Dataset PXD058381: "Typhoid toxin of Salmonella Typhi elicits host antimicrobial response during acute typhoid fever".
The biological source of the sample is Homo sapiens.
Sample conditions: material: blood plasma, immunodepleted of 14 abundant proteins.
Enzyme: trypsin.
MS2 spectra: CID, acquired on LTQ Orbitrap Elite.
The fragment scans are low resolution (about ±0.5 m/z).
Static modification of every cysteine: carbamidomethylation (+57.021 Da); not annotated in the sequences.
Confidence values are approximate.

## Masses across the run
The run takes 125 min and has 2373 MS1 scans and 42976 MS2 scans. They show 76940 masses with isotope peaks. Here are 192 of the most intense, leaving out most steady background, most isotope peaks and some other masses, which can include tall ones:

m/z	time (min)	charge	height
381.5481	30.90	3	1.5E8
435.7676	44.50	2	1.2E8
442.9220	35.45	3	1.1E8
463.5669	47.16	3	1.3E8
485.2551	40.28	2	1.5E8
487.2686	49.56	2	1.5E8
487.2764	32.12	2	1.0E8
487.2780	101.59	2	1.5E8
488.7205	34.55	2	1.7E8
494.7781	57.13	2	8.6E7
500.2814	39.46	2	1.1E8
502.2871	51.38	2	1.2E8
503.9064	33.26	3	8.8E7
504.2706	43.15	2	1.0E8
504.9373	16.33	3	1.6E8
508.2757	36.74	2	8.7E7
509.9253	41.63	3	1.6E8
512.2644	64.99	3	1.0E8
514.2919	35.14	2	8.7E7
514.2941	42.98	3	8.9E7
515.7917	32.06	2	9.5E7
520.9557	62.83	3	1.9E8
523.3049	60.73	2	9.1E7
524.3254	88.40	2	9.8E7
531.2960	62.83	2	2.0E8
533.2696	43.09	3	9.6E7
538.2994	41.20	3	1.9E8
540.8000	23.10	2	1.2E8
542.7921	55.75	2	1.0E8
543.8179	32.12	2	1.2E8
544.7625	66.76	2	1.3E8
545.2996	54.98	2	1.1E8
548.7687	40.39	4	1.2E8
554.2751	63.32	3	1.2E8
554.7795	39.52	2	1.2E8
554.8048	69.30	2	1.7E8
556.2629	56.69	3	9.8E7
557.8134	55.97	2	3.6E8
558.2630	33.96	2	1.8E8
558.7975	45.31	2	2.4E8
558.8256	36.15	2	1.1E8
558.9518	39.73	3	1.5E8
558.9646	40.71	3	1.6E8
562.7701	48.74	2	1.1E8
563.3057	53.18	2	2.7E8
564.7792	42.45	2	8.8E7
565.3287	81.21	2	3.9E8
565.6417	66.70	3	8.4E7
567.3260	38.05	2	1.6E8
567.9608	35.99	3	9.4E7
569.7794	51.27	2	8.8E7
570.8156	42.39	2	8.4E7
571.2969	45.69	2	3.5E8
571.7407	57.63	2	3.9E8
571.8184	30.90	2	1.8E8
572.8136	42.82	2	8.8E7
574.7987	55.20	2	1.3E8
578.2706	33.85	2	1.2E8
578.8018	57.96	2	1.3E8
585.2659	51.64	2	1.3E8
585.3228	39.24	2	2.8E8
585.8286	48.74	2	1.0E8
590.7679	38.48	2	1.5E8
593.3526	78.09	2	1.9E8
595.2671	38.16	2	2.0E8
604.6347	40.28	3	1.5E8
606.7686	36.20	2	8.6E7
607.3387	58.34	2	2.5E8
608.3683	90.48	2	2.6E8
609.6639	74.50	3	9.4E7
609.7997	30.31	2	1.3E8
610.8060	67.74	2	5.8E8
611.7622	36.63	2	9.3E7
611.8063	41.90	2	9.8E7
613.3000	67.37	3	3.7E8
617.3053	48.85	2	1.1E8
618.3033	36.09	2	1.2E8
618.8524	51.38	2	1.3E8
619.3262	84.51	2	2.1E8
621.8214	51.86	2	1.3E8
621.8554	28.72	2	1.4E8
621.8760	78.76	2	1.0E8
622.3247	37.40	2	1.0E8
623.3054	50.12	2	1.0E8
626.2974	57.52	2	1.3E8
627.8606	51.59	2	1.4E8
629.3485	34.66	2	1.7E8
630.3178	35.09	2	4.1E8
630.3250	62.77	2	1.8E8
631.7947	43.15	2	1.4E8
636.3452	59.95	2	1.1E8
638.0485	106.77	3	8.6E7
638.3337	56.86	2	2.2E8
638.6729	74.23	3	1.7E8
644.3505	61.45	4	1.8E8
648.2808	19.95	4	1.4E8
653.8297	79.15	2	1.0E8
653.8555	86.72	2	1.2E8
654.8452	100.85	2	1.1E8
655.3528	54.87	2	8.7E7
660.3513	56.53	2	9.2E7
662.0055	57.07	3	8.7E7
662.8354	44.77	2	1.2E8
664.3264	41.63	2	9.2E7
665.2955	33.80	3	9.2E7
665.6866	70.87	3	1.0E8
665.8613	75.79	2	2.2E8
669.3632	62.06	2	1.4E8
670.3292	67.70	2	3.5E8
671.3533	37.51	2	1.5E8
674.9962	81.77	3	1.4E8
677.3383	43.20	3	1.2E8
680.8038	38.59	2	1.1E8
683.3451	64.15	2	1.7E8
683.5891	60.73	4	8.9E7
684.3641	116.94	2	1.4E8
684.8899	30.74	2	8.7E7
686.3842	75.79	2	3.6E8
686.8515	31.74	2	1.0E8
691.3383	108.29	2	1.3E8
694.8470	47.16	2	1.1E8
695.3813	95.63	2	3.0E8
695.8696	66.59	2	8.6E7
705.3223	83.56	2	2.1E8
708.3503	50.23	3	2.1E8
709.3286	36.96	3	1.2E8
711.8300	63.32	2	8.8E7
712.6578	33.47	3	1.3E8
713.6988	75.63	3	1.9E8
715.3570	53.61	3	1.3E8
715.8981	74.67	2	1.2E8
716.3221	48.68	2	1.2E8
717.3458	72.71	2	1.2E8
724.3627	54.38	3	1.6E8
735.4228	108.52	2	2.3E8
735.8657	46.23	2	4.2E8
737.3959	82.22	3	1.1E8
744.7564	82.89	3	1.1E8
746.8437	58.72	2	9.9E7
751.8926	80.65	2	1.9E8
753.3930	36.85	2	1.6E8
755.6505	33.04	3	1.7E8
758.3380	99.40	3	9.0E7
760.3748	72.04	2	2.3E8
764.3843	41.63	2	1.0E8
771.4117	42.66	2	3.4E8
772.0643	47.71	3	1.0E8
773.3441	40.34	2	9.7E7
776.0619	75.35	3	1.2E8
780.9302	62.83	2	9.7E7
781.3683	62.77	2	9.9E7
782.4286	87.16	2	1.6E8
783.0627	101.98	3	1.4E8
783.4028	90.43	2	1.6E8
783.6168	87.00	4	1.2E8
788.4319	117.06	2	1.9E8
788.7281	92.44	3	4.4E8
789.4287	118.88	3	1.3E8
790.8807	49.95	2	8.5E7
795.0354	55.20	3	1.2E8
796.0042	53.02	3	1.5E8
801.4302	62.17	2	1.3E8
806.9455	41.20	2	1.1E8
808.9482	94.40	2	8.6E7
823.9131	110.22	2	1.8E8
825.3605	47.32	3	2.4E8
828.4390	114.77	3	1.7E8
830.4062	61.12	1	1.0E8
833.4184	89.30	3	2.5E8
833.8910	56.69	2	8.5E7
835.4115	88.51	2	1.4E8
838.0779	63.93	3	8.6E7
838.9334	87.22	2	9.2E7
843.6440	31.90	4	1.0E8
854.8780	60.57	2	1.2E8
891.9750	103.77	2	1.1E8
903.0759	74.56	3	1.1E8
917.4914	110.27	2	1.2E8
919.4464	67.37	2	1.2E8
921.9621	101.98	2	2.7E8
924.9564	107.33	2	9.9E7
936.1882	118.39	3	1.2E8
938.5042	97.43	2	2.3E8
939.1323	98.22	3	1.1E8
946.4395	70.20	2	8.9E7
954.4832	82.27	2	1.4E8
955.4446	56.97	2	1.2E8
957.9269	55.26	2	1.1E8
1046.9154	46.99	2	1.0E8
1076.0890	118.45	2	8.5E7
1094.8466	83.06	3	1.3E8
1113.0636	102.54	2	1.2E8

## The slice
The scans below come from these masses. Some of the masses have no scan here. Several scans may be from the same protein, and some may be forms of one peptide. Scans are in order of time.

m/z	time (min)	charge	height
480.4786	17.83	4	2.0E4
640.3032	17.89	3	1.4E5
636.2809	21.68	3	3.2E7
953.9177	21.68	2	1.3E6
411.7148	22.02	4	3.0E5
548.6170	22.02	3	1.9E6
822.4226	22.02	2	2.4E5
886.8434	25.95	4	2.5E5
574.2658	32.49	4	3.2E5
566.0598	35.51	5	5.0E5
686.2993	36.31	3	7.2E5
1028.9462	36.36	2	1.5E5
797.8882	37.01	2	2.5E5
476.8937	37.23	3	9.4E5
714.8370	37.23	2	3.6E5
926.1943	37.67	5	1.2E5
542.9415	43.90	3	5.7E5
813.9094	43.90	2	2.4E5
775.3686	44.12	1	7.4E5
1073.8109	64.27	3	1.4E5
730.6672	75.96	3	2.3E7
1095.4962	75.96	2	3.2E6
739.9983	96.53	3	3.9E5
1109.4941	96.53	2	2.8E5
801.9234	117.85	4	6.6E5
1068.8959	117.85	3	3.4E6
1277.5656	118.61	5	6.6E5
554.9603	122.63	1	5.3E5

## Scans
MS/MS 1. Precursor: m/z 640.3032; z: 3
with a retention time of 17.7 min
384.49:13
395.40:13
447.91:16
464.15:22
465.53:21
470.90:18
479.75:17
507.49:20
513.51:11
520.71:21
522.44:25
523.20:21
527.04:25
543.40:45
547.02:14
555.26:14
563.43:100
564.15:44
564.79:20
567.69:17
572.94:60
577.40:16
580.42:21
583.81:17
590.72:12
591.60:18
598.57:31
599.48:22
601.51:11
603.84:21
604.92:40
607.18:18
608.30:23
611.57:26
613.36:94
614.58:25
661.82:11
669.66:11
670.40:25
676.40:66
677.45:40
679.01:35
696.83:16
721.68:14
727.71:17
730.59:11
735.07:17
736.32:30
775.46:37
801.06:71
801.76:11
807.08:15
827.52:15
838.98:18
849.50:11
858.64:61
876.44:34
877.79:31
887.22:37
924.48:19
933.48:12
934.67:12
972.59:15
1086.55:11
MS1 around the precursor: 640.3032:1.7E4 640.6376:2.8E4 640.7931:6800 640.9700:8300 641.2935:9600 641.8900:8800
Possible identities:
- KCHTCQNGGTVILMDGK	99%
From: Complement component C9 (C9, P02748)
Fragment assignments:
384.49:13 none
395.40:13 none
447.91:16 none
464.15:22 none
465.53:21 none
470.90:18 none
479.75:17 none
507.49:20 none
513.51:11 none
520.71:21 none
522.44:25 b9^2
523.20:21 none
527.04:25 none
543.40:45 none
547.02:14 none
555.26:14 none
563.43:100 y5
564.15:44 none
564.79:20 none
567.69:17 none
572.94:60 b10^2
577.40:16 none
580.42:21 none
583.81:17 none
590.72:12 none
591.60:18 none
598.57:31 none
599.48:22 none
601.51:11 none
603.84:21 none
604.92:40 none
607.18:18 none
608.30:23 none
611.57:26 none
613.36:94 none
614.58:25 none
661.82:11 none
669.66:11 none
670.40:25 none
676.40:66 y6
677.45:40 none
679.01:35 b12^2
696.83:16 y13^2
721.68:14 none
727.71:17 none
730.59:11 none
735.07:17 none
736.32:30 none
775.46:37 y7
801.06:71 b14^2
801.76:11 none
807.08:15 none
827.52:15 none
838.98:18 none
849.50:11 none
858.64:61 b15^2
876.44:34 y8
877.79:31 none
887.22:37 b16^2
924.48:19 none
933.48:12 y9
934.67:12 none
972.59:15 none
1086.55:11 none

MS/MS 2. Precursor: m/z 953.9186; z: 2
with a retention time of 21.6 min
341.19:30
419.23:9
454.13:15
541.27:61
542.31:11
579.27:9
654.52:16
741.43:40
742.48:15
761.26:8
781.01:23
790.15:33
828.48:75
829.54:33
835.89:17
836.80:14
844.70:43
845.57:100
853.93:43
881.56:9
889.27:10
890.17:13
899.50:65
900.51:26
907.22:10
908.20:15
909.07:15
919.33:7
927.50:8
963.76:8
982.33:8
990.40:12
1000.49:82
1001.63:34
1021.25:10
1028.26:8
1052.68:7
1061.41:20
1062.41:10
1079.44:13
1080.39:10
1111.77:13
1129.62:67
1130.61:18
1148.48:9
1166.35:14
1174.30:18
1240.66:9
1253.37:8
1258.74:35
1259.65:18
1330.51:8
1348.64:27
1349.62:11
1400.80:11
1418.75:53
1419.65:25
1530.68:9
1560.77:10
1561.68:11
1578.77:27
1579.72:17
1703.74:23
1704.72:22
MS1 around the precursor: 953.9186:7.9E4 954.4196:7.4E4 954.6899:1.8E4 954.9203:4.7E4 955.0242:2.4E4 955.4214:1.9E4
Possible identities:
- AEQCCEETASSISLHGK	99%
From: Complement component C9 (C9, P02748)
Fragment assignments:
341.19:30 y3
419.23:9 none
454.13:15 none
541.27:61 y5
542.31:11 y5 isotope
579.27:9 none
654.52:16 y6
741.43:40 y7
742.48:15 y7 isotope
761.26:8 b6-NH3
781.01:23 y14-H2O^2
790.15:33 y14^2
828.48:75 y8
829.54:33 y8 isotope
835.89:17 none
836.80:14 none
844.70:43 none
845.57:100 none
853.93:43 y15^2
881.56:9 none
889.27:10 b7-H2O
890.17:13 b7-NH3
899.50:65 y9
900.51:26 y9 isotope
907.22:10 b7
908.20:15 none
909.07:15 none
919.33:7 none
927.50:8 none
963.76:8 none
982.33:8 none
990.40:12 b8-H2O
1000.49:82 y10
1001.63:34 y10 isotope
1021.25:10 none
1028.26:8 none
1052.68:7 none
1061.41:20 b9-H2O
1062.41:10 none
1079.44:13 b9
1080.39:10 b9 isotope
1111.77:13 none
1129.62:67 y11
1130.61:18 y11 isotope
1148.48:9 b10-H2O
1166.35:14 b10
1174.30:18 none
1240.66:9 y12-H2O
1253.37:8 b11
1258.74:35 y12
1259.65:18 y12 isotope
1330.51:8 none
1348.64:27 none
1349.62:11 none
1400.80:11 none
1418.75:53 y13
1419.65:25 y13 isotope
1530.68:9 none
1560.77:10 y14-H2O
1561.68:11 y14-NH3
1578.77:27 y14
1579.72:17 y14 isotope
1703.74:23 b15
1704.72:22 b15 isotope

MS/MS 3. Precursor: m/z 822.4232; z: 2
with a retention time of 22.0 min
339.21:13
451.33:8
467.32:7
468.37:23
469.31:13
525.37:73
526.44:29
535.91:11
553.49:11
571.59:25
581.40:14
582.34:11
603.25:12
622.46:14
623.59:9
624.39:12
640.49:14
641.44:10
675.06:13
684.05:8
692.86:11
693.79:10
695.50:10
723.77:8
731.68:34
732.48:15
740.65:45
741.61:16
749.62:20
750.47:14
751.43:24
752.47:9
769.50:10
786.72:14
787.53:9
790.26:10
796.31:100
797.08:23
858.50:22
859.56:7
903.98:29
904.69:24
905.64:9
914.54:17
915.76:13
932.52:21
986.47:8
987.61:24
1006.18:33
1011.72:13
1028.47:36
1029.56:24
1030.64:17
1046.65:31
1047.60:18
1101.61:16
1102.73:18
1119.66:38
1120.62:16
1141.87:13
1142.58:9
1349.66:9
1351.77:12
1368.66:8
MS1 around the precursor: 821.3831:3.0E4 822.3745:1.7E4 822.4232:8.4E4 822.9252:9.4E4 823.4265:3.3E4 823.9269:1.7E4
Possible identities:
- QLNEINYEDHKLK	99%
From: Complement factor B (CFB, P00751)
Fragment assignments:
339.21:13 b3-NH3
451.33:8 none
467.32:7 b4-H2O
468.37:23 b4-NH3
469.31:13 none
525.37:73 y4
526.44:29 y4 isotope
535.91:11 none
553.49:11 none
571.59:25 none
581.40:14 b5-NH3
582.34:11 none
603.25:12 none
622.46:14 y5-H2O
623.59:9 none
624.39:12 none
640.49:14 y5
641.44:10 none
675.06:13 none
684.05:8 b11-H2O^2
692.86:11 none
693.79:10 none
695.50:10 none
723.77:8 none
731.68:34 none
732.48:15 none
740.65:45 none
741.61:16 none
749.62:20 b12^2 or y12-H2O^2
750.47:14 none
751.43:24 y6-H2O
752.47:9 y6-H2O isotope
769.50:10 y6
786.72:14 none
787.53:9 none
790.26:10 none
796.31:100 none
797.08:23 none
858.50:22 b7-NH3
859.56:7 b7-NH3 isotope
903.98:29 none
904.69:24 none
905.64:9 none
914.54:17 y7-H2O
915.76:13 none
932.52:21 y7
986.47:8 b8-H2O
987.61:24 none
1006.18:33 none
1011.72:13 none
1028.47:36 none
1029.56:24 none
1030.64:17 none
1046.65:31 y8
1047.60:18 y8 isotope
1101.61:16 b9-H2O
1102.73:18 none
1119.66:38 b9
1120.62:16 b9 isotope
1141.87:13 none
1142.58:9 none
1349.66:9 none
1351.77:12 none
1368.66:8 none

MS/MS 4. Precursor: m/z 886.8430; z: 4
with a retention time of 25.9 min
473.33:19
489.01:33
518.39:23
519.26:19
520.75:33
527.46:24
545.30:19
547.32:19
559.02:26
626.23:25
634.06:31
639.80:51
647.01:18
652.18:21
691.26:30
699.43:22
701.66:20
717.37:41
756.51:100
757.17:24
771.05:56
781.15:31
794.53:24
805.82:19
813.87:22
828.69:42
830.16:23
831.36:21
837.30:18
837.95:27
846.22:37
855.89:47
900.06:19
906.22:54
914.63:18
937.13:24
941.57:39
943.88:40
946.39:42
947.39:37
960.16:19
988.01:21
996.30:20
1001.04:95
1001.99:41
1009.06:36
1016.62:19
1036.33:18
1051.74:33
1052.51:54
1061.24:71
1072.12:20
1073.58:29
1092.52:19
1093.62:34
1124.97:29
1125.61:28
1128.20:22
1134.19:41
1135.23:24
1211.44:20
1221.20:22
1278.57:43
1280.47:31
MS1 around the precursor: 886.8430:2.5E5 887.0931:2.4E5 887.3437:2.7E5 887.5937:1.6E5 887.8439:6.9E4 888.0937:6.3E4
Possible identities:
- LRCN[Deamidated]GDNDCGDFSDEDDCESEPRPPCRDR	35%
From: Complement component C9 (C9, P02748), if the peptide is right
Fragment assignments:
473.33:19 none
489.01:33 none
518.39:23 none
519.26:19 none
520.75:33 none
527.46:24 y8^2 or b4-H2O
545.30:19 b4
547.32:19 none
559.02:26 none
626.23:25 none
634.06:31 none
639.80:51 b11^2
647.01:18 none
652.18:21 none
691.26:30 none
699.43:22 b6-H2O
701.66:20 none
717.37:41 b6
756.51:100 y18^3
757.17:24 b13^2
771.05:56 none
781.15:31 none
794.53:24 none
805.82:19 none
813.87:22 none
828.69:42 none
830.16:23 none
831.36:21 none
837.30:18 none
837.95:27 none
846.22:37 none
855.89:47 none
900.06:19 none
906.22:54 none
914.63:18 none
937.13:24 none
941.57:39 none
943.88:40 none
946.39:42 b8
947.39:37 none
960.16:19 none
988.01:21 none
996.30:20 none
1001.04:95 y25^3
1001.99:41 none
1009.06:36 none
1016.62:19 none
1036.33:18 none
1051.74:33 none
1052.51:54 none
1061.24:71 none
1072.12:20 none
1073.58:29 none
1092.52:19 none
1093.62:34 none
1124.97:29 none
1125.61:28 none
1128.20:22 none
1134.19:41 y18^2
1135.23:24 none
1211.44:20 none
1221.20:22 none
1278.57:43 b11
1280.47:31 none

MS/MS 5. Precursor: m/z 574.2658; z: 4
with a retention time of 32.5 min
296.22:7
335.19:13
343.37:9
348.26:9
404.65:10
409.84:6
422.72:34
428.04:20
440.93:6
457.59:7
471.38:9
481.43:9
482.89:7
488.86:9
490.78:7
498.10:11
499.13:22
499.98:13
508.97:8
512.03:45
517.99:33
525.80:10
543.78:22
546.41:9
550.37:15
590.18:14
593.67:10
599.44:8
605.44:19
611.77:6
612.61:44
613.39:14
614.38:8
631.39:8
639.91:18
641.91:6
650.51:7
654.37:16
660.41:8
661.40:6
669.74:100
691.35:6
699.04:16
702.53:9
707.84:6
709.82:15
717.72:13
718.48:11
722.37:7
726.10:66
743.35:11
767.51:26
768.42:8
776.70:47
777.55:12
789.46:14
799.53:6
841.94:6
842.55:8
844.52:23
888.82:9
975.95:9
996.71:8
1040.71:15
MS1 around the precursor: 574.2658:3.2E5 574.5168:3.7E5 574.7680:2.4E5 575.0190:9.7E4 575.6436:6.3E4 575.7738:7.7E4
Possible identities:
- HQKTPENYPNAGLTMNYCR	99%
From: Plasminogen (PLG, P00747)
Fragment assignments:
296.22:7 none
335.19:13 y2
343.37:9 none
348.26:9 none
404.65:10 none
409.84:6 none
422.72:34 y6^2
428.04:20 none
440.93:6 none
457.59:7 none
471.38:9 none
481.43:9 none
482.89:7 none
488.86:9 none
490.78:7 none
498.10:11 none
499.13:22 none
499.98:13 none
508.97:8 none
512.03:45 none
517.99:33 none
525.80:10 none
543.78:22 none
546.41:9 none
550.37:15 none
590.18:14 none
593.67:10 none
599.44:8 none
605.44:19 b10^2
611.77:6 none
612.61:44 y4
613.39:14 none
614.38:8 none
631.39:8 none
639.91:18 none
641.91:6 none
650.51:7 none
654.37:16 b17^3
660.41:8 b12-H2O^2
661.40:6 none
669.74:100 b12^2
691.35:6 none
699.04:16 none
702.53:9 none
707.84:6 none
709.82:15 none
717.72:13 none
718.48:11 none
722.37:7 none
726.10:66 b13^2
743.35:11 y5
767.51:26 none
768.42:8 none
776.70:47 b14^2
777.55:12 none
789.46:14 none
799.53:6 none
841.94:6 b15^2
842.55:8 none
844.52:23 y6
888.82:9 none
975.95:9 none
996.71:8 none
1040.71:15 none

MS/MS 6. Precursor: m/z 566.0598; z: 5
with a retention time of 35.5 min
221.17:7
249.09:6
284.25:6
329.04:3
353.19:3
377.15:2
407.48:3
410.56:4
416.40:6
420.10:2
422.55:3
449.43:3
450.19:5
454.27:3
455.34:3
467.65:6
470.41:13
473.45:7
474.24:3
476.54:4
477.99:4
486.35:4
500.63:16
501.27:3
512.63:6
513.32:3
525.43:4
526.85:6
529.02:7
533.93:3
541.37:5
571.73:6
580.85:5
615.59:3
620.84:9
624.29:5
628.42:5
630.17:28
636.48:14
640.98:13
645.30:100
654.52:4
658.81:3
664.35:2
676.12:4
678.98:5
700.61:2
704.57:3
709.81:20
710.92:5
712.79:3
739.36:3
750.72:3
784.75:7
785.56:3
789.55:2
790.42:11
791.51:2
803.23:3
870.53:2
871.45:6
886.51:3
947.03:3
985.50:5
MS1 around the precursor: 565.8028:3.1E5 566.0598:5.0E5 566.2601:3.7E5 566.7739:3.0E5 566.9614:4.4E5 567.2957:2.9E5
Possible identities:
- FTPTETNKAEQCCEETASSISLHGK via the M+1 peak	98%
From: Complement component C9 (C9, P02748)
Fragment assignments:
221.17:7 a2
249.09:6 b2
284.25:6 none
329.04:3 none
353.19:3 none
377.15:2 none
407.48:3 none
410.56:4 none
416.40:6 none
420.10:2 none
422.55:3 none
449.43:3 none
450.19:5 none
454.27:3 y4
455.34:3 none
467.65:6 none
470.41:13 none
473.45:7 none
474.24:3 none
476.54:4 none
477.99:4 none
486.35:4 none
500.63:16 y10^2
501.27:3 none
512.63:6 none
513.32:3 none
525.43:4 none
526.85:6 none
529.02:7 none
533.93:3 none
541.37:5 y5
571.73:6 none
580.85:5 none
615.59:3 none
620.84:9 y12-H2O^2
624.29:5 none
628.42:5 none
630.17:28 y12^2
636.48:14 y17^3 or y6-H2O
640.98:13 none
645.30:100 none
654.52:4 y6
658.81:3 none
664.35:2 none
676.12:4 none
678.98:5 none
700.61:2 none
704.57:3 none
709.81:20 y13^2
710.92:5 none
712.79:3 none
739.36:3 none
750.72:3 none
784.75:7 none
785.56:3 none
789.55:2 none
790.42:11 none
791.51:2 none
803.23:3 none
870.53:2 none
871.45:6 none
886.51:3 none
947.03:3 none
985.50:5 none

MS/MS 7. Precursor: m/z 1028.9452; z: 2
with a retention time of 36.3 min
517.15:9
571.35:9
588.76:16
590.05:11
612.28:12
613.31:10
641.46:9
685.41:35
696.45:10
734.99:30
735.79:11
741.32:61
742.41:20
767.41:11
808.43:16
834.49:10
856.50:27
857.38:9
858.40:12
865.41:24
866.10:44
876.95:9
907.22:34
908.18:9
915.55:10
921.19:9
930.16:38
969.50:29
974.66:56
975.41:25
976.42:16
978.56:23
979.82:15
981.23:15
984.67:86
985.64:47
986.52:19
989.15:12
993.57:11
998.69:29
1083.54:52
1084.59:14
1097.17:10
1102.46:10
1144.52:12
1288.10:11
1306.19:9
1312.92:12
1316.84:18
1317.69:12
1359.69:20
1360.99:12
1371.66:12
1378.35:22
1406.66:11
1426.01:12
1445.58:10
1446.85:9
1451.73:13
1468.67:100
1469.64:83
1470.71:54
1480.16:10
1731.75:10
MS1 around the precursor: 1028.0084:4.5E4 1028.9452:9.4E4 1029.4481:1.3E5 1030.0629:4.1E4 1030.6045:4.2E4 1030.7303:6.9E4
Possible identities:
- TPENFPCKNLDENYCR	99%
From: Plasminogen (PLG, P00747)
Fragment assignments:
517.15:9 none
571.35:9 b5-H2O
588.76:16 none
590.05:11 none
612.28:12 y4
613.31:10 none
641.46:9 none
685.41:35 none
696.45:10 none
734.99:30 y11^2
735.79:11 none
741.32:61 y5
742.41:20 y5 isotope
767.41:11 none
808.43:16 y12^2
834.49:10 none
856.50:27 y6
857.38:9 y6 isotope
858.40:12 none
865.41:24 y13^2
866.10:44 none
876.95:9 none
907.22:34 none
908.18:9 none
915.55:10 none
921.19:9 none
930.16:38 y14^2
969.50:29 y7
974.66:56 b8
975.41:25 none
976.42:16 none
978.56:23 y15^2
979.82:15 none
981.23:15 none
984.67:86 none
985.64:47 none
986.52:19 none
989.15:12 none
993.57:11 none
998.69:29 none
1083.54:52 y8
1084.59:14 y8 isotope
1097.17:10 none
1102.46:10 none
1144.52:12 none
1288.10:11 none
1306.19:9 none
1312.92:12 none
1316.84:18 b11
1317.69:12 b11 isotope
1359.69:20 none
1360.99:12 none
1371.66:12 y10
1378.35:22 none
1406.66:11 none
1426.01:12 none
1445.58:10 b12
1446.85:9 none
1451.73:13 y11-NH3
1468.67:100 y11
1469.64:83 y11 isotope
1470.71:54 none
1480.16:10 none
1731.75:10 none

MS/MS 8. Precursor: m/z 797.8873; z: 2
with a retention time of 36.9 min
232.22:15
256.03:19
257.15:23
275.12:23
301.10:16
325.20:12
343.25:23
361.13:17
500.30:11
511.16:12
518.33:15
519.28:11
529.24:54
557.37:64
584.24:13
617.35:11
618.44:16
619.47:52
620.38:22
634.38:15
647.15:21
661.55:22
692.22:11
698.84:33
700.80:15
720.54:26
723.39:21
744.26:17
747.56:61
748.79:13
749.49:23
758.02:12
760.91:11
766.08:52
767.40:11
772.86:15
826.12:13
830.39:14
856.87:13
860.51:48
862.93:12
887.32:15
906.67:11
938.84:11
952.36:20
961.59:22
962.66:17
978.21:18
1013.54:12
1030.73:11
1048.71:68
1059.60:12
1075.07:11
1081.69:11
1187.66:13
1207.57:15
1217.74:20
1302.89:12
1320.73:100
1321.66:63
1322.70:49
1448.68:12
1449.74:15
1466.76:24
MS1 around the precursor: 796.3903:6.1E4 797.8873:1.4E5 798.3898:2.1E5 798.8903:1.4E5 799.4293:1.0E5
Possible identities:
- [Formyl]-STGSWSTLKTQDQK	85%
From: Complement factor B (CFB, P00751)
Fragment assignments:
232.22:15 none
256.03:19 b3-H2O
257.15:23 y2-H2O or b3-NH3
275.12:23 y2
301.10:16 none
325.20:12 none
343.25:23 b4-H2O
361.13:17 b4
500.30:11 y4-H2O
511.16:12 none
518.33:15 y4
519.28:11 none
529.24:54 b5-H2O
557.37:64 none
584.24:13 none
617.35:11 none
618.44:16 none
619.47:52 y5
620.38:22 y5 isotope
634.38:15 b6
647.15:21 none
661.55:22 y11^2
692.22:11 none
698.84:33 none
700.80:15 none
720.54:26 none
723.39:21 none
744.26:17 none
747.56:61 y6
748.79:13 none
749.49:23 none
758.02:12 none
760.91:11 none
766.08:52 none
767.40:11 none
772.86:15 none
826.12:13 none
830.39:14 b8-H2O
856.87:13 none
860.51:48 y7
862.93:12 none
887.32:15 none
906.67:11 none
938.84:11 none
952.36:20 none
961.59:22 y8
962.66:17 y8 isotope
978.21:18 none
1013.54:12 none
1030.73:11 none
1048.71:68 y9
1059.60:12 b10-H2O
1075.07:11 none
1081.69:11 none
1187.66:13 b11-H2O
1207.57:15 none
1217.74:20 y10-NH3
1302.89:12 none
1320.73:100 b12
1321.66:63 none
1322.70:49 none
1448.68:12 b13
1449.74:15 none
1466.76:24 none

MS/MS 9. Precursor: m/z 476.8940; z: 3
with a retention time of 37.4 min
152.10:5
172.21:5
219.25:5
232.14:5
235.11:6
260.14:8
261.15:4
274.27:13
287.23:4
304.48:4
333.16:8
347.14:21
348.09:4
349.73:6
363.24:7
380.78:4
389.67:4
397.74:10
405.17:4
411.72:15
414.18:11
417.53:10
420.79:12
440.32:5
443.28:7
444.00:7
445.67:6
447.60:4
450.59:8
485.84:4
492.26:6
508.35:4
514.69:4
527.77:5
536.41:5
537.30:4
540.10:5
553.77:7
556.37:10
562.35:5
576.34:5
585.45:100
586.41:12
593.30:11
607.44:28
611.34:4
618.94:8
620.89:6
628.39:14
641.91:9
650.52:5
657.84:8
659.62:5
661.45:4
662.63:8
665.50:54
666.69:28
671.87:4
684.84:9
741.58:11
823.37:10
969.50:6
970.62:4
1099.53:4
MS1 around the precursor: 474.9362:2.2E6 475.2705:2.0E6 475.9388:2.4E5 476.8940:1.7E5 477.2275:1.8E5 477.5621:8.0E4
Possible identities:
- VCNRYEFLN[Deamidated]GR	90%
From: Plasminogen (PLG, P00747)
Fragment assignments:
152.10:5 none
172.21:5 none
219.25:5 none
232.14:5 none
235.11:6 none
260.14:8 b2
261.15:4 none
274.27:13 none
287.23:4 none
304.48:4 y5^2
333.16:8 none
347.14:21 y3 or b5^2
348.09:4 none
349.73:6 none
363.24:7 none
380.78:4 none
389.67:4 none
397.74:10 none
405.17:4 none
411.72:15 b6^2
414.18:11 none
417.53:10 none
420.79:12 none
440.32:5 none
443.28:7 y4-NH3
444.00:7 none
445.67:6 none
447.60:4 none
450.59:8 y7^2
485.84:4 none
492.26:6 none
508.35:4 none
514.69:4 none
527.77:5 none
536.41:5 none
537.30:4 none
540.10:5 none
553.77:7 none
556.37:10 none
562.35:5 none
576.34:5 none
585.45:100 y9^2
586.41:12 none
593.30:11 none
607.44:28 y5
611.34:4 none
618.94:8 b10-H2O^2
620.89:6 none
628.39:14 none
641.91:9 none
650.52:5 none
657.84:8 none
659.62:5 none
661.45:4 none
662.63:8 none
665.50:54 y10^2
666.69:28 none
671.87:4 none
684.84:9 none
741.58:11 none
823.37:10 none
969.50:6 b7
970.62:4 b7 isotope
1099.53:4 none

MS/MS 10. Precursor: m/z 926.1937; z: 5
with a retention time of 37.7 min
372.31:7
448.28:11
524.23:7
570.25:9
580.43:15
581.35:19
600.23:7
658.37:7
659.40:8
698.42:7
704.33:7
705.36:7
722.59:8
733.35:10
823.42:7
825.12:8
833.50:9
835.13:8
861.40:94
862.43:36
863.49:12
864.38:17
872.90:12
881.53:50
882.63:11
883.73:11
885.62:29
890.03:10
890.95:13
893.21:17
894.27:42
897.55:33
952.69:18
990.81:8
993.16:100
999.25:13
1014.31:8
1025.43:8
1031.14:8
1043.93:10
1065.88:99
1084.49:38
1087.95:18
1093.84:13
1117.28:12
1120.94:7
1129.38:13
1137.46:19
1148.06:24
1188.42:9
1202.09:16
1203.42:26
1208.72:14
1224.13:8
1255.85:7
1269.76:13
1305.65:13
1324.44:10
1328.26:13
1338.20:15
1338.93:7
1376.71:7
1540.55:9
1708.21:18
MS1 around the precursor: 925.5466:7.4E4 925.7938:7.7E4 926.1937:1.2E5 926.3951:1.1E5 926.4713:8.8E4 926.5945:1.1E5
Possible identities:
- AQDEFECANGECINFSLTCDGVPHCKDKSDEKPSYCNSR via the M+2 peak	50%
From: Prolow-density lipoprotein receptor-related protein 1 (LRP1, Q07954), if the peptide is right
Fragment assignments:
372.31:7 none
448.28:11 none
524.23:7 none
570.25:9 none
580.43:15 none
581.35:19 none
600.23:7 none
658.37:7 none
659.40:8 none
698.42:7 none
704.33:7 none
705.36:7 none
722.59:8 none
733.35:10 none
823.42:7 none
825.12:8 none
833.50:9 none
835.13:8 none
861.40:94 none
862.43:36 none
863.49:12 none
864.38:17 none
872.90:12 none
881.53:50 none
882.63:11 none
883.73:11 none
885.62:29 none
890.03:10 none
890.95:13 none
893.21:17 none
894.27:42 none
897.55:33 none
952.69:18 none
990.81:8 none
993.16:100 none
999.25:13 none
1014.31:8 b26^3
1025.43:8 none
1031.14:8 none
1043.93:10 b18^2
1065.88:99 none
1084.49:38 none
1087.95:18 none
1093.84:13 none
1117.28:12 none
1120.94:7 none
1129.38:13 none
1137.46:19 none
1148.06:24 none
1188.42:9 none
1202.09:16 none
1203.42:26 none
1208.72:14 none
1224.13:8 none
1255.85:7 none
1269.76:13 none
1305.65:13 none
1324.44:10 y11-H2O
1328.26:13 none
1338.20:15 none
1338.93:7 none
1376.71:7 b24^2
1540.55:9 none
1708.21:18 none

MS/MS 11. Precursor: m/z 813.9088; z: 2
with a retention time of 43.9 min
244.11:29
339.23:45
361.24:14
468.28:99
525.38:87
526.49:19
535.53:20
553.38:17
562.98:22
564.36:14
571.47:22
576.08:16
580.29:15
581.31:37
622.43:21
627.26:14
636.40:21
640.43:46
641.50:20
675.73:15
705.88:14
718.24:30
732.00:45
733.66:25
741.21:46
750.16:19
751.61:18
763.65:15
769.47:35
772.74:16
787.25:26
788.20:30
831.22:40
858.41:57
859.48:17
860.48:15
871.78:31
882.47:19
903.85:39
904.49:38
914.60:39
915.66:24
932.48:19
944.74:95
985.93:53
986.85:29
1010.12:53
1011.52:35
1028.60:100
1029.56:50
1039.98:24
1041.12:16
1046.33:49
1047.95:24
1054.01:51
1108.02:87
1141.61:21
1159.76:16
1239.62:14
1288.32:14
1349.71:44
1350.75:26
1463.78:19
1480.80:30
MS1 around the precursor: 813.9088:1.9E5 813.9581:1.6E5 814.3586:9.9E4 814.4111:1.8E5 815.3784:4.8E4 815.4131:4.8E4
Compared with scan 3, the neutral mass is about 17.03 Da lighter. Shared peaks include that scan's y4, y5, y6 and y7.
Possible identities:
- [Gln->pyro-Glu]-QLNEINYEDHKLK	99%
From: Complement factor B (CFB, P00751)
Fragment assignments:
244.11:29 none
339.23:45 b3
361.24:14 none
468.28:99 b4
525.38:87 y4
526.49:19 y4 isotope
535.53:20 none
553.38:17 a5
562.98:22 none
564.36:14 b5-NH3
571.47:22 y9-H2O^2
576.08:16 none
580.29:15 y9^2
581.31:37 b5
622.43:21 y5-H2O
627.26:14 none
636.40:21 none
640.43:46 y5
641.50:20 y5 isotope
675.73:15 none
705.88:14 none
718.24:30 none
732.00:45 none
733.66:25 none
741.21:46 none
750.16:19 none
751.61:18 none
763.65:15 none
769.47:35 y6
772.74:16 none
787.25:26 none
788.20:30 none
831.22:40 none
858.41:57 b7
859.48:17 b7 isotope
860.48:15 none
871.78:31 none
882.47:19 none
903.85:39 none
904.49:38 none
914.60:39 none
915.66:24 none
932.48:19 y7
944.74:95 none
985.93:53 none
986.85:29 none
1010.12:53 none
1011.52:35 none
1028.60:100 none
1029.56:50 none
1039.98:24 none
1041.12:16 none
1046.33:49 none
1047.95:24 none
1054.01:51 none
1108.02:87 none
1141.61:21 y9-H2O
1159.76:16 y9
1239.62:14 b10
1288.32:14 none
1349.71:44 none
1350.75:26 none
1463.78:19 b12-NH3
1480.80:30 b12

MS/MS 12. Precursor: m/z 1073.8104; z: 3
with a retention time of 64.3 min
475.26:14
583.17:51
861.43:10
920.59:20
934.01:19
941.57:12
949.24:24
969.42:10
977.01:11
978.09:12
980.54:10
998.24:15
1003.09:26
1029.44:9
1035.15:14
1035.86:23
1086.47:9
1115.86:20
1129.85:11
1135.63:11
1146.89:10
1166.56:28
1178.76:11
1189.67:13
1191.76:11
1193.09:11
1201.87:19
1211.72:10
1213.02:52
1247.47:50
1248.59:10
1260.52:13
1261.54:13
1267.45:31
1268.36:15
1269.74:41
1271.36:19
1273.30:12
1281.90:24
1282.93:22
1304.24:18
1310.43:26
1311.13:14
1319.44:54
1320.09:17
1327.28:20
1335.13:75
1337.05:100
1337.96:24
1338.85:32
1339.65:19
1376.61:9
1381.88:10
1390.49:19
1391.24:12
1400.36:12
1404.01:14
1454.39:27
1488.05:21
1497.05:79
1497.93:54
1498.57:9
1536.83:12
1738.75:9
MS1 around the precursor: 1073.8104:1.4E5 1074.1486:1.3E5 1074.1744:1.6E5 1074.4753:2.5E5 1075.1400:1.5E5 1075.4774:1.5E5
Possible identities:
- VQSTELCAGHLAGGTD[Dehydrated]SCQGDSGGPLVCFEK	15%
- VQSTELCAGHLAGGT[Dehydrated]DSCQGDSGGPLVCFEK	15%
- VQSTELCAGHLAGGTDSCQGD[Dehydrated]SGGPLVCFEK	5%
The fragments leave the site open.
From: Plasminogen (PLG, P00747), if the peptide is right
Fragment assignments for the leading candidate:
475.26:14 y8^2
583.17:51 y4
861.43:10 none
920.59:20 none
934.01:19 none
941.57:12 none
949.24:24 y8
969.42:10 none
977.01:11 y19^2
978.09:12 b19^2
980.54:10 none
998.24:15 none
1003.09:26 none
1029.44:9 none
1035.15:14 none
1035.86:23 none
1086.47:9 none
1115.86:20 none
1129.85:11 none
1135.63:11 none
1146.89:10 none
1166.56:28 none
1178.76:11 none
1189.67:13 none
1191.76:11 none
1193.09:11 none
1201.87:19 y24^2
1211.72:10 none
1213.02:52 b25^2
1247.47:50 y12-H2O
1248.59:10 y12-H2O isotope
1260.52:13 b26-H2O^2
1261.54:13 none
1267.45:31 b12
1268.36:15 b12 isotope
1269.74:41 b26^2
1271.36:19 none
1273.30:12 none
1281.90:24 y25^2
1282.93:22 none
1304.24:18 none
1310.43:26 none
1311.13:14 none
1319.44:54 b27^2
1320.09:17 none
1327.28:20 none
1335.13:75 none
1337.05:100 none
1337.96:24 none
1338.85:32 none
1339.65:19 none
1376.61:9 none
1381.88:10 none
1390.49:19 none
1391.24:12 none
1400.36:12 none
1404.01:14 none
1454.39:27 none
1488.05:21 none
1497.05:79 y29^2
1497.93:54 none
1498.57:9 none
1536.83:12 none
1738.75:9 none

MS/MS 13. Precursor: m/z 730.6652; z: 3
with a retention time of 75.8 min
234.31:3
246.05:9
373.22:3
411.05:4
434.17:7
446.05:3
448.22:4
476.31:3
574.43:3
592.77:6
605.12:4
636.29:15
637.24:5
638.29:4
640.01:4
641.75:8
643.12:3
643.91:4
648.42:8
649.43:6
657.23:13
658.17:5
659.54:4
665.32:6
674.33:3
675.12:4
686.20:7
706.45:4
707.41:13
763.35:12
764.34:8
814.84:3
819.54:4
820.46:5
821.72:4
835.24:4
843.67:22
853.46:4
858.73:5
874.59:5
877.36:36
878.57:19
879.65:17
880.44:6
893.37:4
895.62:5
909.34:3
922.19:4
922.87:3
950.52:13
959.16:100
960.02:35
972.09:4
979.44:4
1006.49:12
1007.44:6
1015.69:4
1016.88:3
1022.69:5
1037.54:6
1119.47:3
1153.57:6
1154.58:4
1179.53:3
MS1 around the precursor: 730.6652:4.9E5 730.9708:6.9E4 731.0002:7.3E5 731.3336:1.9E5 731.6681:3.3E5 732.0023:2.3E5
Possible identities:
- CLCACPFKFEGIACEISK	99%
From: Complement component C9 (C9, P02748)
Fragment assignments:
234.31:3 none
246.05:9 a2
373.22:3 none
411.05:4 none
434.17:7 b3
446.05:3 none
448.22:4 none
476.31:3 y4
574.43:3 none
592.77:6 b9^2
605.12:4 none
636.29:15 y5
637.24:5 none
638.29:4 none
640.01:4 none
641.75:8 y11^2
643.12:3 none
643.91:4 none
648.42:8 b10-H2O^2
649.43:6 none
657.23:13 b10^2
658.17:5 none
659.54:4 none
665.32:6 b5
674.33:3 none
675.12:4 none
686.20:7 none
706.45:4 none
707.41:13 y6
763.35:12 y13^2
764.34:8 none
814.84:3 none
819.54:4 none
820.46:5 y7
821.72:4 none
835.24:4 none
843.67:22 y14^2
853.46:4 none
858.73:5 none
874.59:5 none
877.36:36 y8
878.57:19 none
879.65:17 none
880.44:6 none
893.37:4 none
895.62:5 none
909.34:3 b7
922.19:4 none
922.87:3 none
950.52:13 none
959.16:100 y16^2
960.02:35 none
972.09:4 none
979.44:4 none
1006.49:12 y9
1007.44:6 y9 isotope
1015.69:4 y17^2
1016.88:3 none
1022.69:5 none
1037.54:6 b8
1119.47:3 none
1153.57:6 y10
1154.58:4 y10 isotope
1179.53:3 none

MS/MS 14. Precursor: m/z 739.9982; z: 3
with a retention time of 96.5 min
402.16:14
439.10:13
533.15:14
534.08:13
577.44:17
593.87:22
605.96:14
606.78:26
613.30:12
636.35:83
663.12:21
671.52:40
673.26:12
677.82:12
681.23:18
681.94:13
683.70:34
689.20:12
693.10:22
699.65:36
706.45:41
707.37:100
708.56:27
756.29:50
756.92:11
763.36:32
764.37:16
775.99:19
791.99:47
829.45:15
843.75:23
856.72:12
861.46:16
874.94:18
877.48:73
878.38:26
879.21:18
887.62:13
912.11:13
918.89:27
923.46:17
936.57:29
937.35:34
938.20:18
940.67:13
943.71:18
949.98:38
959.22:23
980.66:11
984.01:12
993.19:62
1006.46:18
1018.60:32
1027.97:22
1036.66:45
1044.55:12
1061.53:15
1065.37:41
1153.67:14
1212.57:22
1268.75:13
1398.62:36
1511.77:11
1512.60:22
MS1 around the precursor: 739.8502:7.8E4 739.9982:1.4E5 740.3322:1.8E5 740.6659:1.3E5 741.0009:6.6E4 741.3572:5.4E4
Against scan 13, this peptide measures about 28.00 Da heavier. Shared peaks include scan 13's y5, y6, y8, y10, y13^2, y14^2 and y16^2. Shifted by that mass, divided by the ion's charge: scan 13's b5 to 693.10, b7 to 937.35, b8 to 1065.37, b9^2 to 606.78, b10^2 to 671.52.
Possible identities:
- [Formyl]-CLCACPFKFEGIACEISK	85%
From: Complement component C9 (C9, P02748)
Fragment assignments:
402.16:14 none
439.10:13 none
533.15:14 b4 or b8^2
534.08:13 none
577.44:17 y10^2
593.87:22 none
605.96:14 none
606.78:26 b9^2
613.30:12 none
636.35:83 y5
663.12:21 none
671.52:40 b10^2
673.26:12 none
677.82:12 none
681.23:18 none
681.94:13 none
683.70:34 none
689.20:12 none
693.10:22 b5
699.65:36 b11^2
706.45:41 none
707.37:100 y6
708.56:27 y6 isotope
756.29:50 b12^2
756.92:11 none
763.36:32 y13^2
764.37:16 none
775.99:19 none
791.99:47 b13^2
829.45:15 none
843.75:23 y14^2
856.72:12 none
861.46:16 none
874.94:18 none
877.48:73 y8
878.38:26 y8 isotope
879.21:18 none
887.62:13 none
912.11:13 none
918.89:27 none
923.46:17 none
936.57:29 b15^2
937.35:34 b7
938.20:18 b7 isotope
940.67:13 none
943.71:18 none
949.98:38 none
959.22:23 y16^2
980.66:11 none
984.01:12 b16-H2O^2
993.19:62 b16^2
1006.46:18 y9 or y17-H2O^2
1018.60:32 none
1027.97:22 none
1036.66:45 b17^2
1044.55:12 none
1061.53:15 none
1065.37:41 b8
1153.67:14 y10
1212.57:22 b9
1268.75:13 none
1398.62:36 b11
1511.77:11 b12
1512.60:22 none

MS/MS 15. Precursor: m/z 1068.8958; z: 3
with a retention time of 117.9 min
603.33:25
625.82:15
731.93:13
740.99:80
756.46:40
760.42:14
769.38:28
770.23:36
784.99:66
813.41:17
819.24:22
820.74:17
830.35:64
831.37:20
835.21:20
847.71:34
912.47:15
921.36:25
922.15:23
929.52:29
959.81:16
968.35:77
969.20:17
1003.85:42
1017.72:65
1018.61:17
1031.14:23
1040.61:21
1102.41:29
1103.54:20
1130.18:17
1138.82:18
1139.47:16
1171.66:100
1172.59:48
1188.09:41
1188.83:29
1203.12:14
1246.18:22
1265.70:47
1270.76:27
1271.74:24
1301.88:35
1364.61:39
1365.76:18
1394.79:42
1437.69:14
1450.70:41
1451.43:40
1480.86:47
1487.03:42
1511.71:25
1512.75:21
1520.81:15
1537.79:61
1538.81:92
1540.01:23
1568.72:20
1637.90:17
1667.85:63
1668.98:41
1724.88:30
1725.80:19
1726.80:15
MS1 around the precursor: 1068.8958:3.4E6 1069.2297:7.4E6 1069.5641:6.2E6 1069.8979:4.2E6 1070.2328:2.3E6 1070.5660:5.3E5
Possible identities:
- NPREDYLDVYVFGVGPLVNQVNINALASK	99%
From: Complement factor B (CFB, P00751)
Fragment assignments:
603.33:25 y6
625.82:15 none
731.93:13 none
740.99:80 y14^2
756.46:40 b12^2
760.42:14 none
769.38:28 y15^2
770.23:36 none
784.99:66 b13^2
813.41:17 y8-NH3
819.24:22 y16^2
820.74:17 none
830.35:64 y8
831.37:20 y8 isotope
835.21:20 none
847.71:34 y17^2
912.47:15 none
921.36:25 y18^2
922.15:23 none
929.52:29 y9
959.81:16 none
968.35:77 b17^2
969.20:17 none
1003.85:42 none
1017.72:65 b18^2
1018.61:17 none
1031.14:23 y28^3
1040.61:21 y10-NH3
1102.41:29 b9
1103.54:20 b9 isotope
1130.18:17 none
1138.82:18 b20^2
1139.47:16 none
1171.66:100 y11
1172.59:48 y11 isotope
1188.09:41 b21^2
1188.83:29 none
1203.12:14 none
1246.18:22 none
1265.70:47 b10
1270.76:27 y12
1271.74:24 y12 isotope
1301.88:35 b23^2
1364.61:39 b11
1365.76:18 b11 isotope
1394.79:42 none
1437.69:14 none
1450.70:41 b26^2
1451.43:40 none
1480.86:47 y14
1487.03:42 none
1511.71:25 b12
1512.75:21 b12 isotope
1520.81:15 b28-H2O^2 or y15-NH3
1537.79:61 y15
1538.81:92 none
1540.01:23 none
1568.72:20 b13
1637.90:17 none
1667.85:63 b14
1668.98:41 b14 isotope
1724.88:30 b15
1725.80:19 b15 isotope
1726.80:15 none

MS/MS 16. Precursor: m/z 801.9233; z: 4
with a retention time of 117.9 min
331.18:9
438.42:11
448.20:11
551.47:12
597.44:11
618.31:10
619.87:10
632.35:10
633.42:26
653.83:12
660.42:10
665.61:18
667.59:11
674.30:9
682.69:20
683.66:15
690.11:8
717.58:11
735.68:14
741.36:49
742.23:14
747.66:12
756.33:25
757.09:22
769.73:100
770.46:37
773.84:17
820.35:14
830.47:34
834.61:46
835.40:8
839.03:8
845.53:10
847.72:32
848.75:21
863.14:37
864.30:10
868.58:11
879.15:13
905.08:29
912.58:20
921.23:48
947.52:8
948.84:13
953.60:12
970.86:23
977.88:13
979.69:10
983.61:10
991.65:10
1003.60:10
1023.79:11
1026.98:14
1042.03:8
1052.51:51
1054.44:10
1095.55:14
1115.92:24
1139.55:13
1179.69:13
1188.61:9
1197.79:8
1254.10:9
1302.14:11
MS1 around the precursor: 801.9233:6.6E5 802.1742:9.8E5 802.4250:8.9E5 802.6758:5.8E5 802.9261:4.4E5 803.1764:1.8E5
The same neutral mass as scan 15, in a different charge state and at about the same time. Recurring here: scan 15's b12^2, b23^2, y8, y14^2, y15^2, y17^2 and y18^2.
Possible identities:
- NPREDYLDVYVFGVGPLVNQVNINALASK	90%
From: Complement factor B (CFB, P00751)
Fragment assignments:
331.18:9 none
438.42:11 none
448.20:11 none
551.47:12 none
597.44:11 none
618.31:10 none
619.87:10 none
632.35:10 none
633.42:26 b10^2
653.83:12 none
660.42:10 none
665.61:18 none
667.59:11 none
674.30:9 none
682.69:20 none
683.66:15 none
690.11:8 none
717.58:11 none
735.68:14 none
741.36:49 y14^2
742.23:14 none
747.66:12 none
756.33:25 b12^2
757.09:22 none
769.73:100 y15^2
770.46:37 none
773.84:17 none
820.35:14 none
830.47:34 y8
834.61:46 b14^2
835.40:8 none
839.03:8 none
845.53:10 none
847.72:32 y17^2
848.75:21 none
863.14:37 b15^2
864.30:10 none
868.58:11 none
879.15:13 none
905.08:29 none
912.58:20 none
921.23:48 y18^2
947.52:8 none
948.84:13 none
953.60:12 none
970.86:23 y19^2
977.88:13 none
979.69:10 none
983.61:10 none
991.65:10 none
1003.60:10 b8
1023.79:11 none
1026.98:14 none
1042.03:8 none
1052.51:51 y20^2
1054.44:10 none
1095.55:14 none
1115.92:24 none
1139.55:13 none
1179.69:13 none
1188.61:9 b21^2
1197.79:8 none
1254.10:9 none
1302.14:11 b23^2

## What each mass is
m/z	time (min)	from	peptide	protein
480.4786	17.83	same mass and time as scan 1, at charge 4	KCHTCQNGGTVILMDGK	C9
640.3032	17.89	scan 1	KCHTCQNGGTVILMDGK	C9
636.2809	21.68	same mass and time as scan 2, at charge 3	AEQCCEETASSISLHGK	C9
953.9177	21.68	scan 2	AEQCCEETASSISLHGK	C9
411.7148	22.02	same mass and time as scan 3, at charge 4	QLNEINYEDHKLK	CFB
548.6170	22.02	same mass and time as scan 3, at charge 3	QLNEINYEDHKLK	CFB
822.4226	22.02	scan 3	QLNEINYEDHKLK	CFB
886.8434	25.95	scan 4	LRCN[Deamidated]GDNDCGDFSDEDDCESEPRPPCRDR (only a guess)	C9, if the peptide is right
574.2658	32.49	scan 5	HQKTPENYPNAGLTMNYCR	PLG
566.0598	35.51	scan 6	FTPTETNKAEQCCEETASSISLHGK via the M+1 peak	C9
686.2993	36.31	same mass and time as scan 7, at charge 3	TPENFPCKNLDENYCR	PLG
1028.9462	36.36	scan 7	TPENFPCKNLDENYCR	PLG
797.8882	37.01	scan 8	[Formyl]-STGSWSTLKTQDQK	CFB
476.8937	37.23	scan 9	VCNRYEFLN[Deamidated]GR	PLG
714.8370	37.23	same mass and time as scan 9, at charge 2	VCNRYEFLN[Deamidated]GR	PLG
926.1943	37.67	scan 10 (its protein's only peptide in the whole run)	AQDEFECANGECINFSLTCDGVPHCKDKSDEKPSYCNSR via the M+2 peak (uncertain)	LRP1, if the peptide is right (rests on one peptide)
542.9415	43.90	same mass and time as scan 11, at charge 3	[Gln->pyro-Glu]-QLNEINYEDHKLK	CFB
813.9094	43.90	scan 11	[Gln->pyro-Glu]-QLNEINYEDHKLK	CFB
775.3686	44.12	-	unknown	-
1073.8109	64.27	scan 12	VQSTELCAGHLAGGTD[Dehydrated]SCQGDSGGPLVCFEK (only a guess)	PLG, if the peptide is right
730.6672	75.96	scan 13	CLCACPFKFEGIACEISK	C9
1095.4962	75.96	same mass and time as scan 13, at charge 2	CLCACPFKFEGIACEISK	C9
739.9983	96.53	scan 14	[Formyl]-CLCACPFKFEGIACEISK	C9
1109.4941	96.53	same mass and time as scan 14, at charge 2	[Formyl]-CLCACPFKFEGIACEISK	C9
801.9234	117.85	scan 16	NPREDYLDVYVFGVGPLVNQVNINALASK	CFB
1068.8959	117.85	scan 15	NPREDYLDVYVFGVGPLVNQVNINALASK	CFB
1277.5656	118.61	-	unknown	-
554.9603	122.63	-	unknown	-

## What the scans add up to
- Scans 1, 2, 6, 13 and 14: 4 peptides of Complement component C9 (C9, P02748). These scans cover residues 243-267 and 509-543 of its 559 residues. Scan 4 may belong here too.
- Scans 3, 8, 11, 15 and 16: 3 peptides of Complement factor B (CFB, P00751). These scans cover residues 78-91, 338-350 and 417-445 of its 764 residues.
- Scans 5, 7 and 9: 3 peptides of Plasminogen (PLG, P00747). These scans cover residues 310-325, 409-427 and 728-738 of its 810 residues. Scan 12 may belong here too.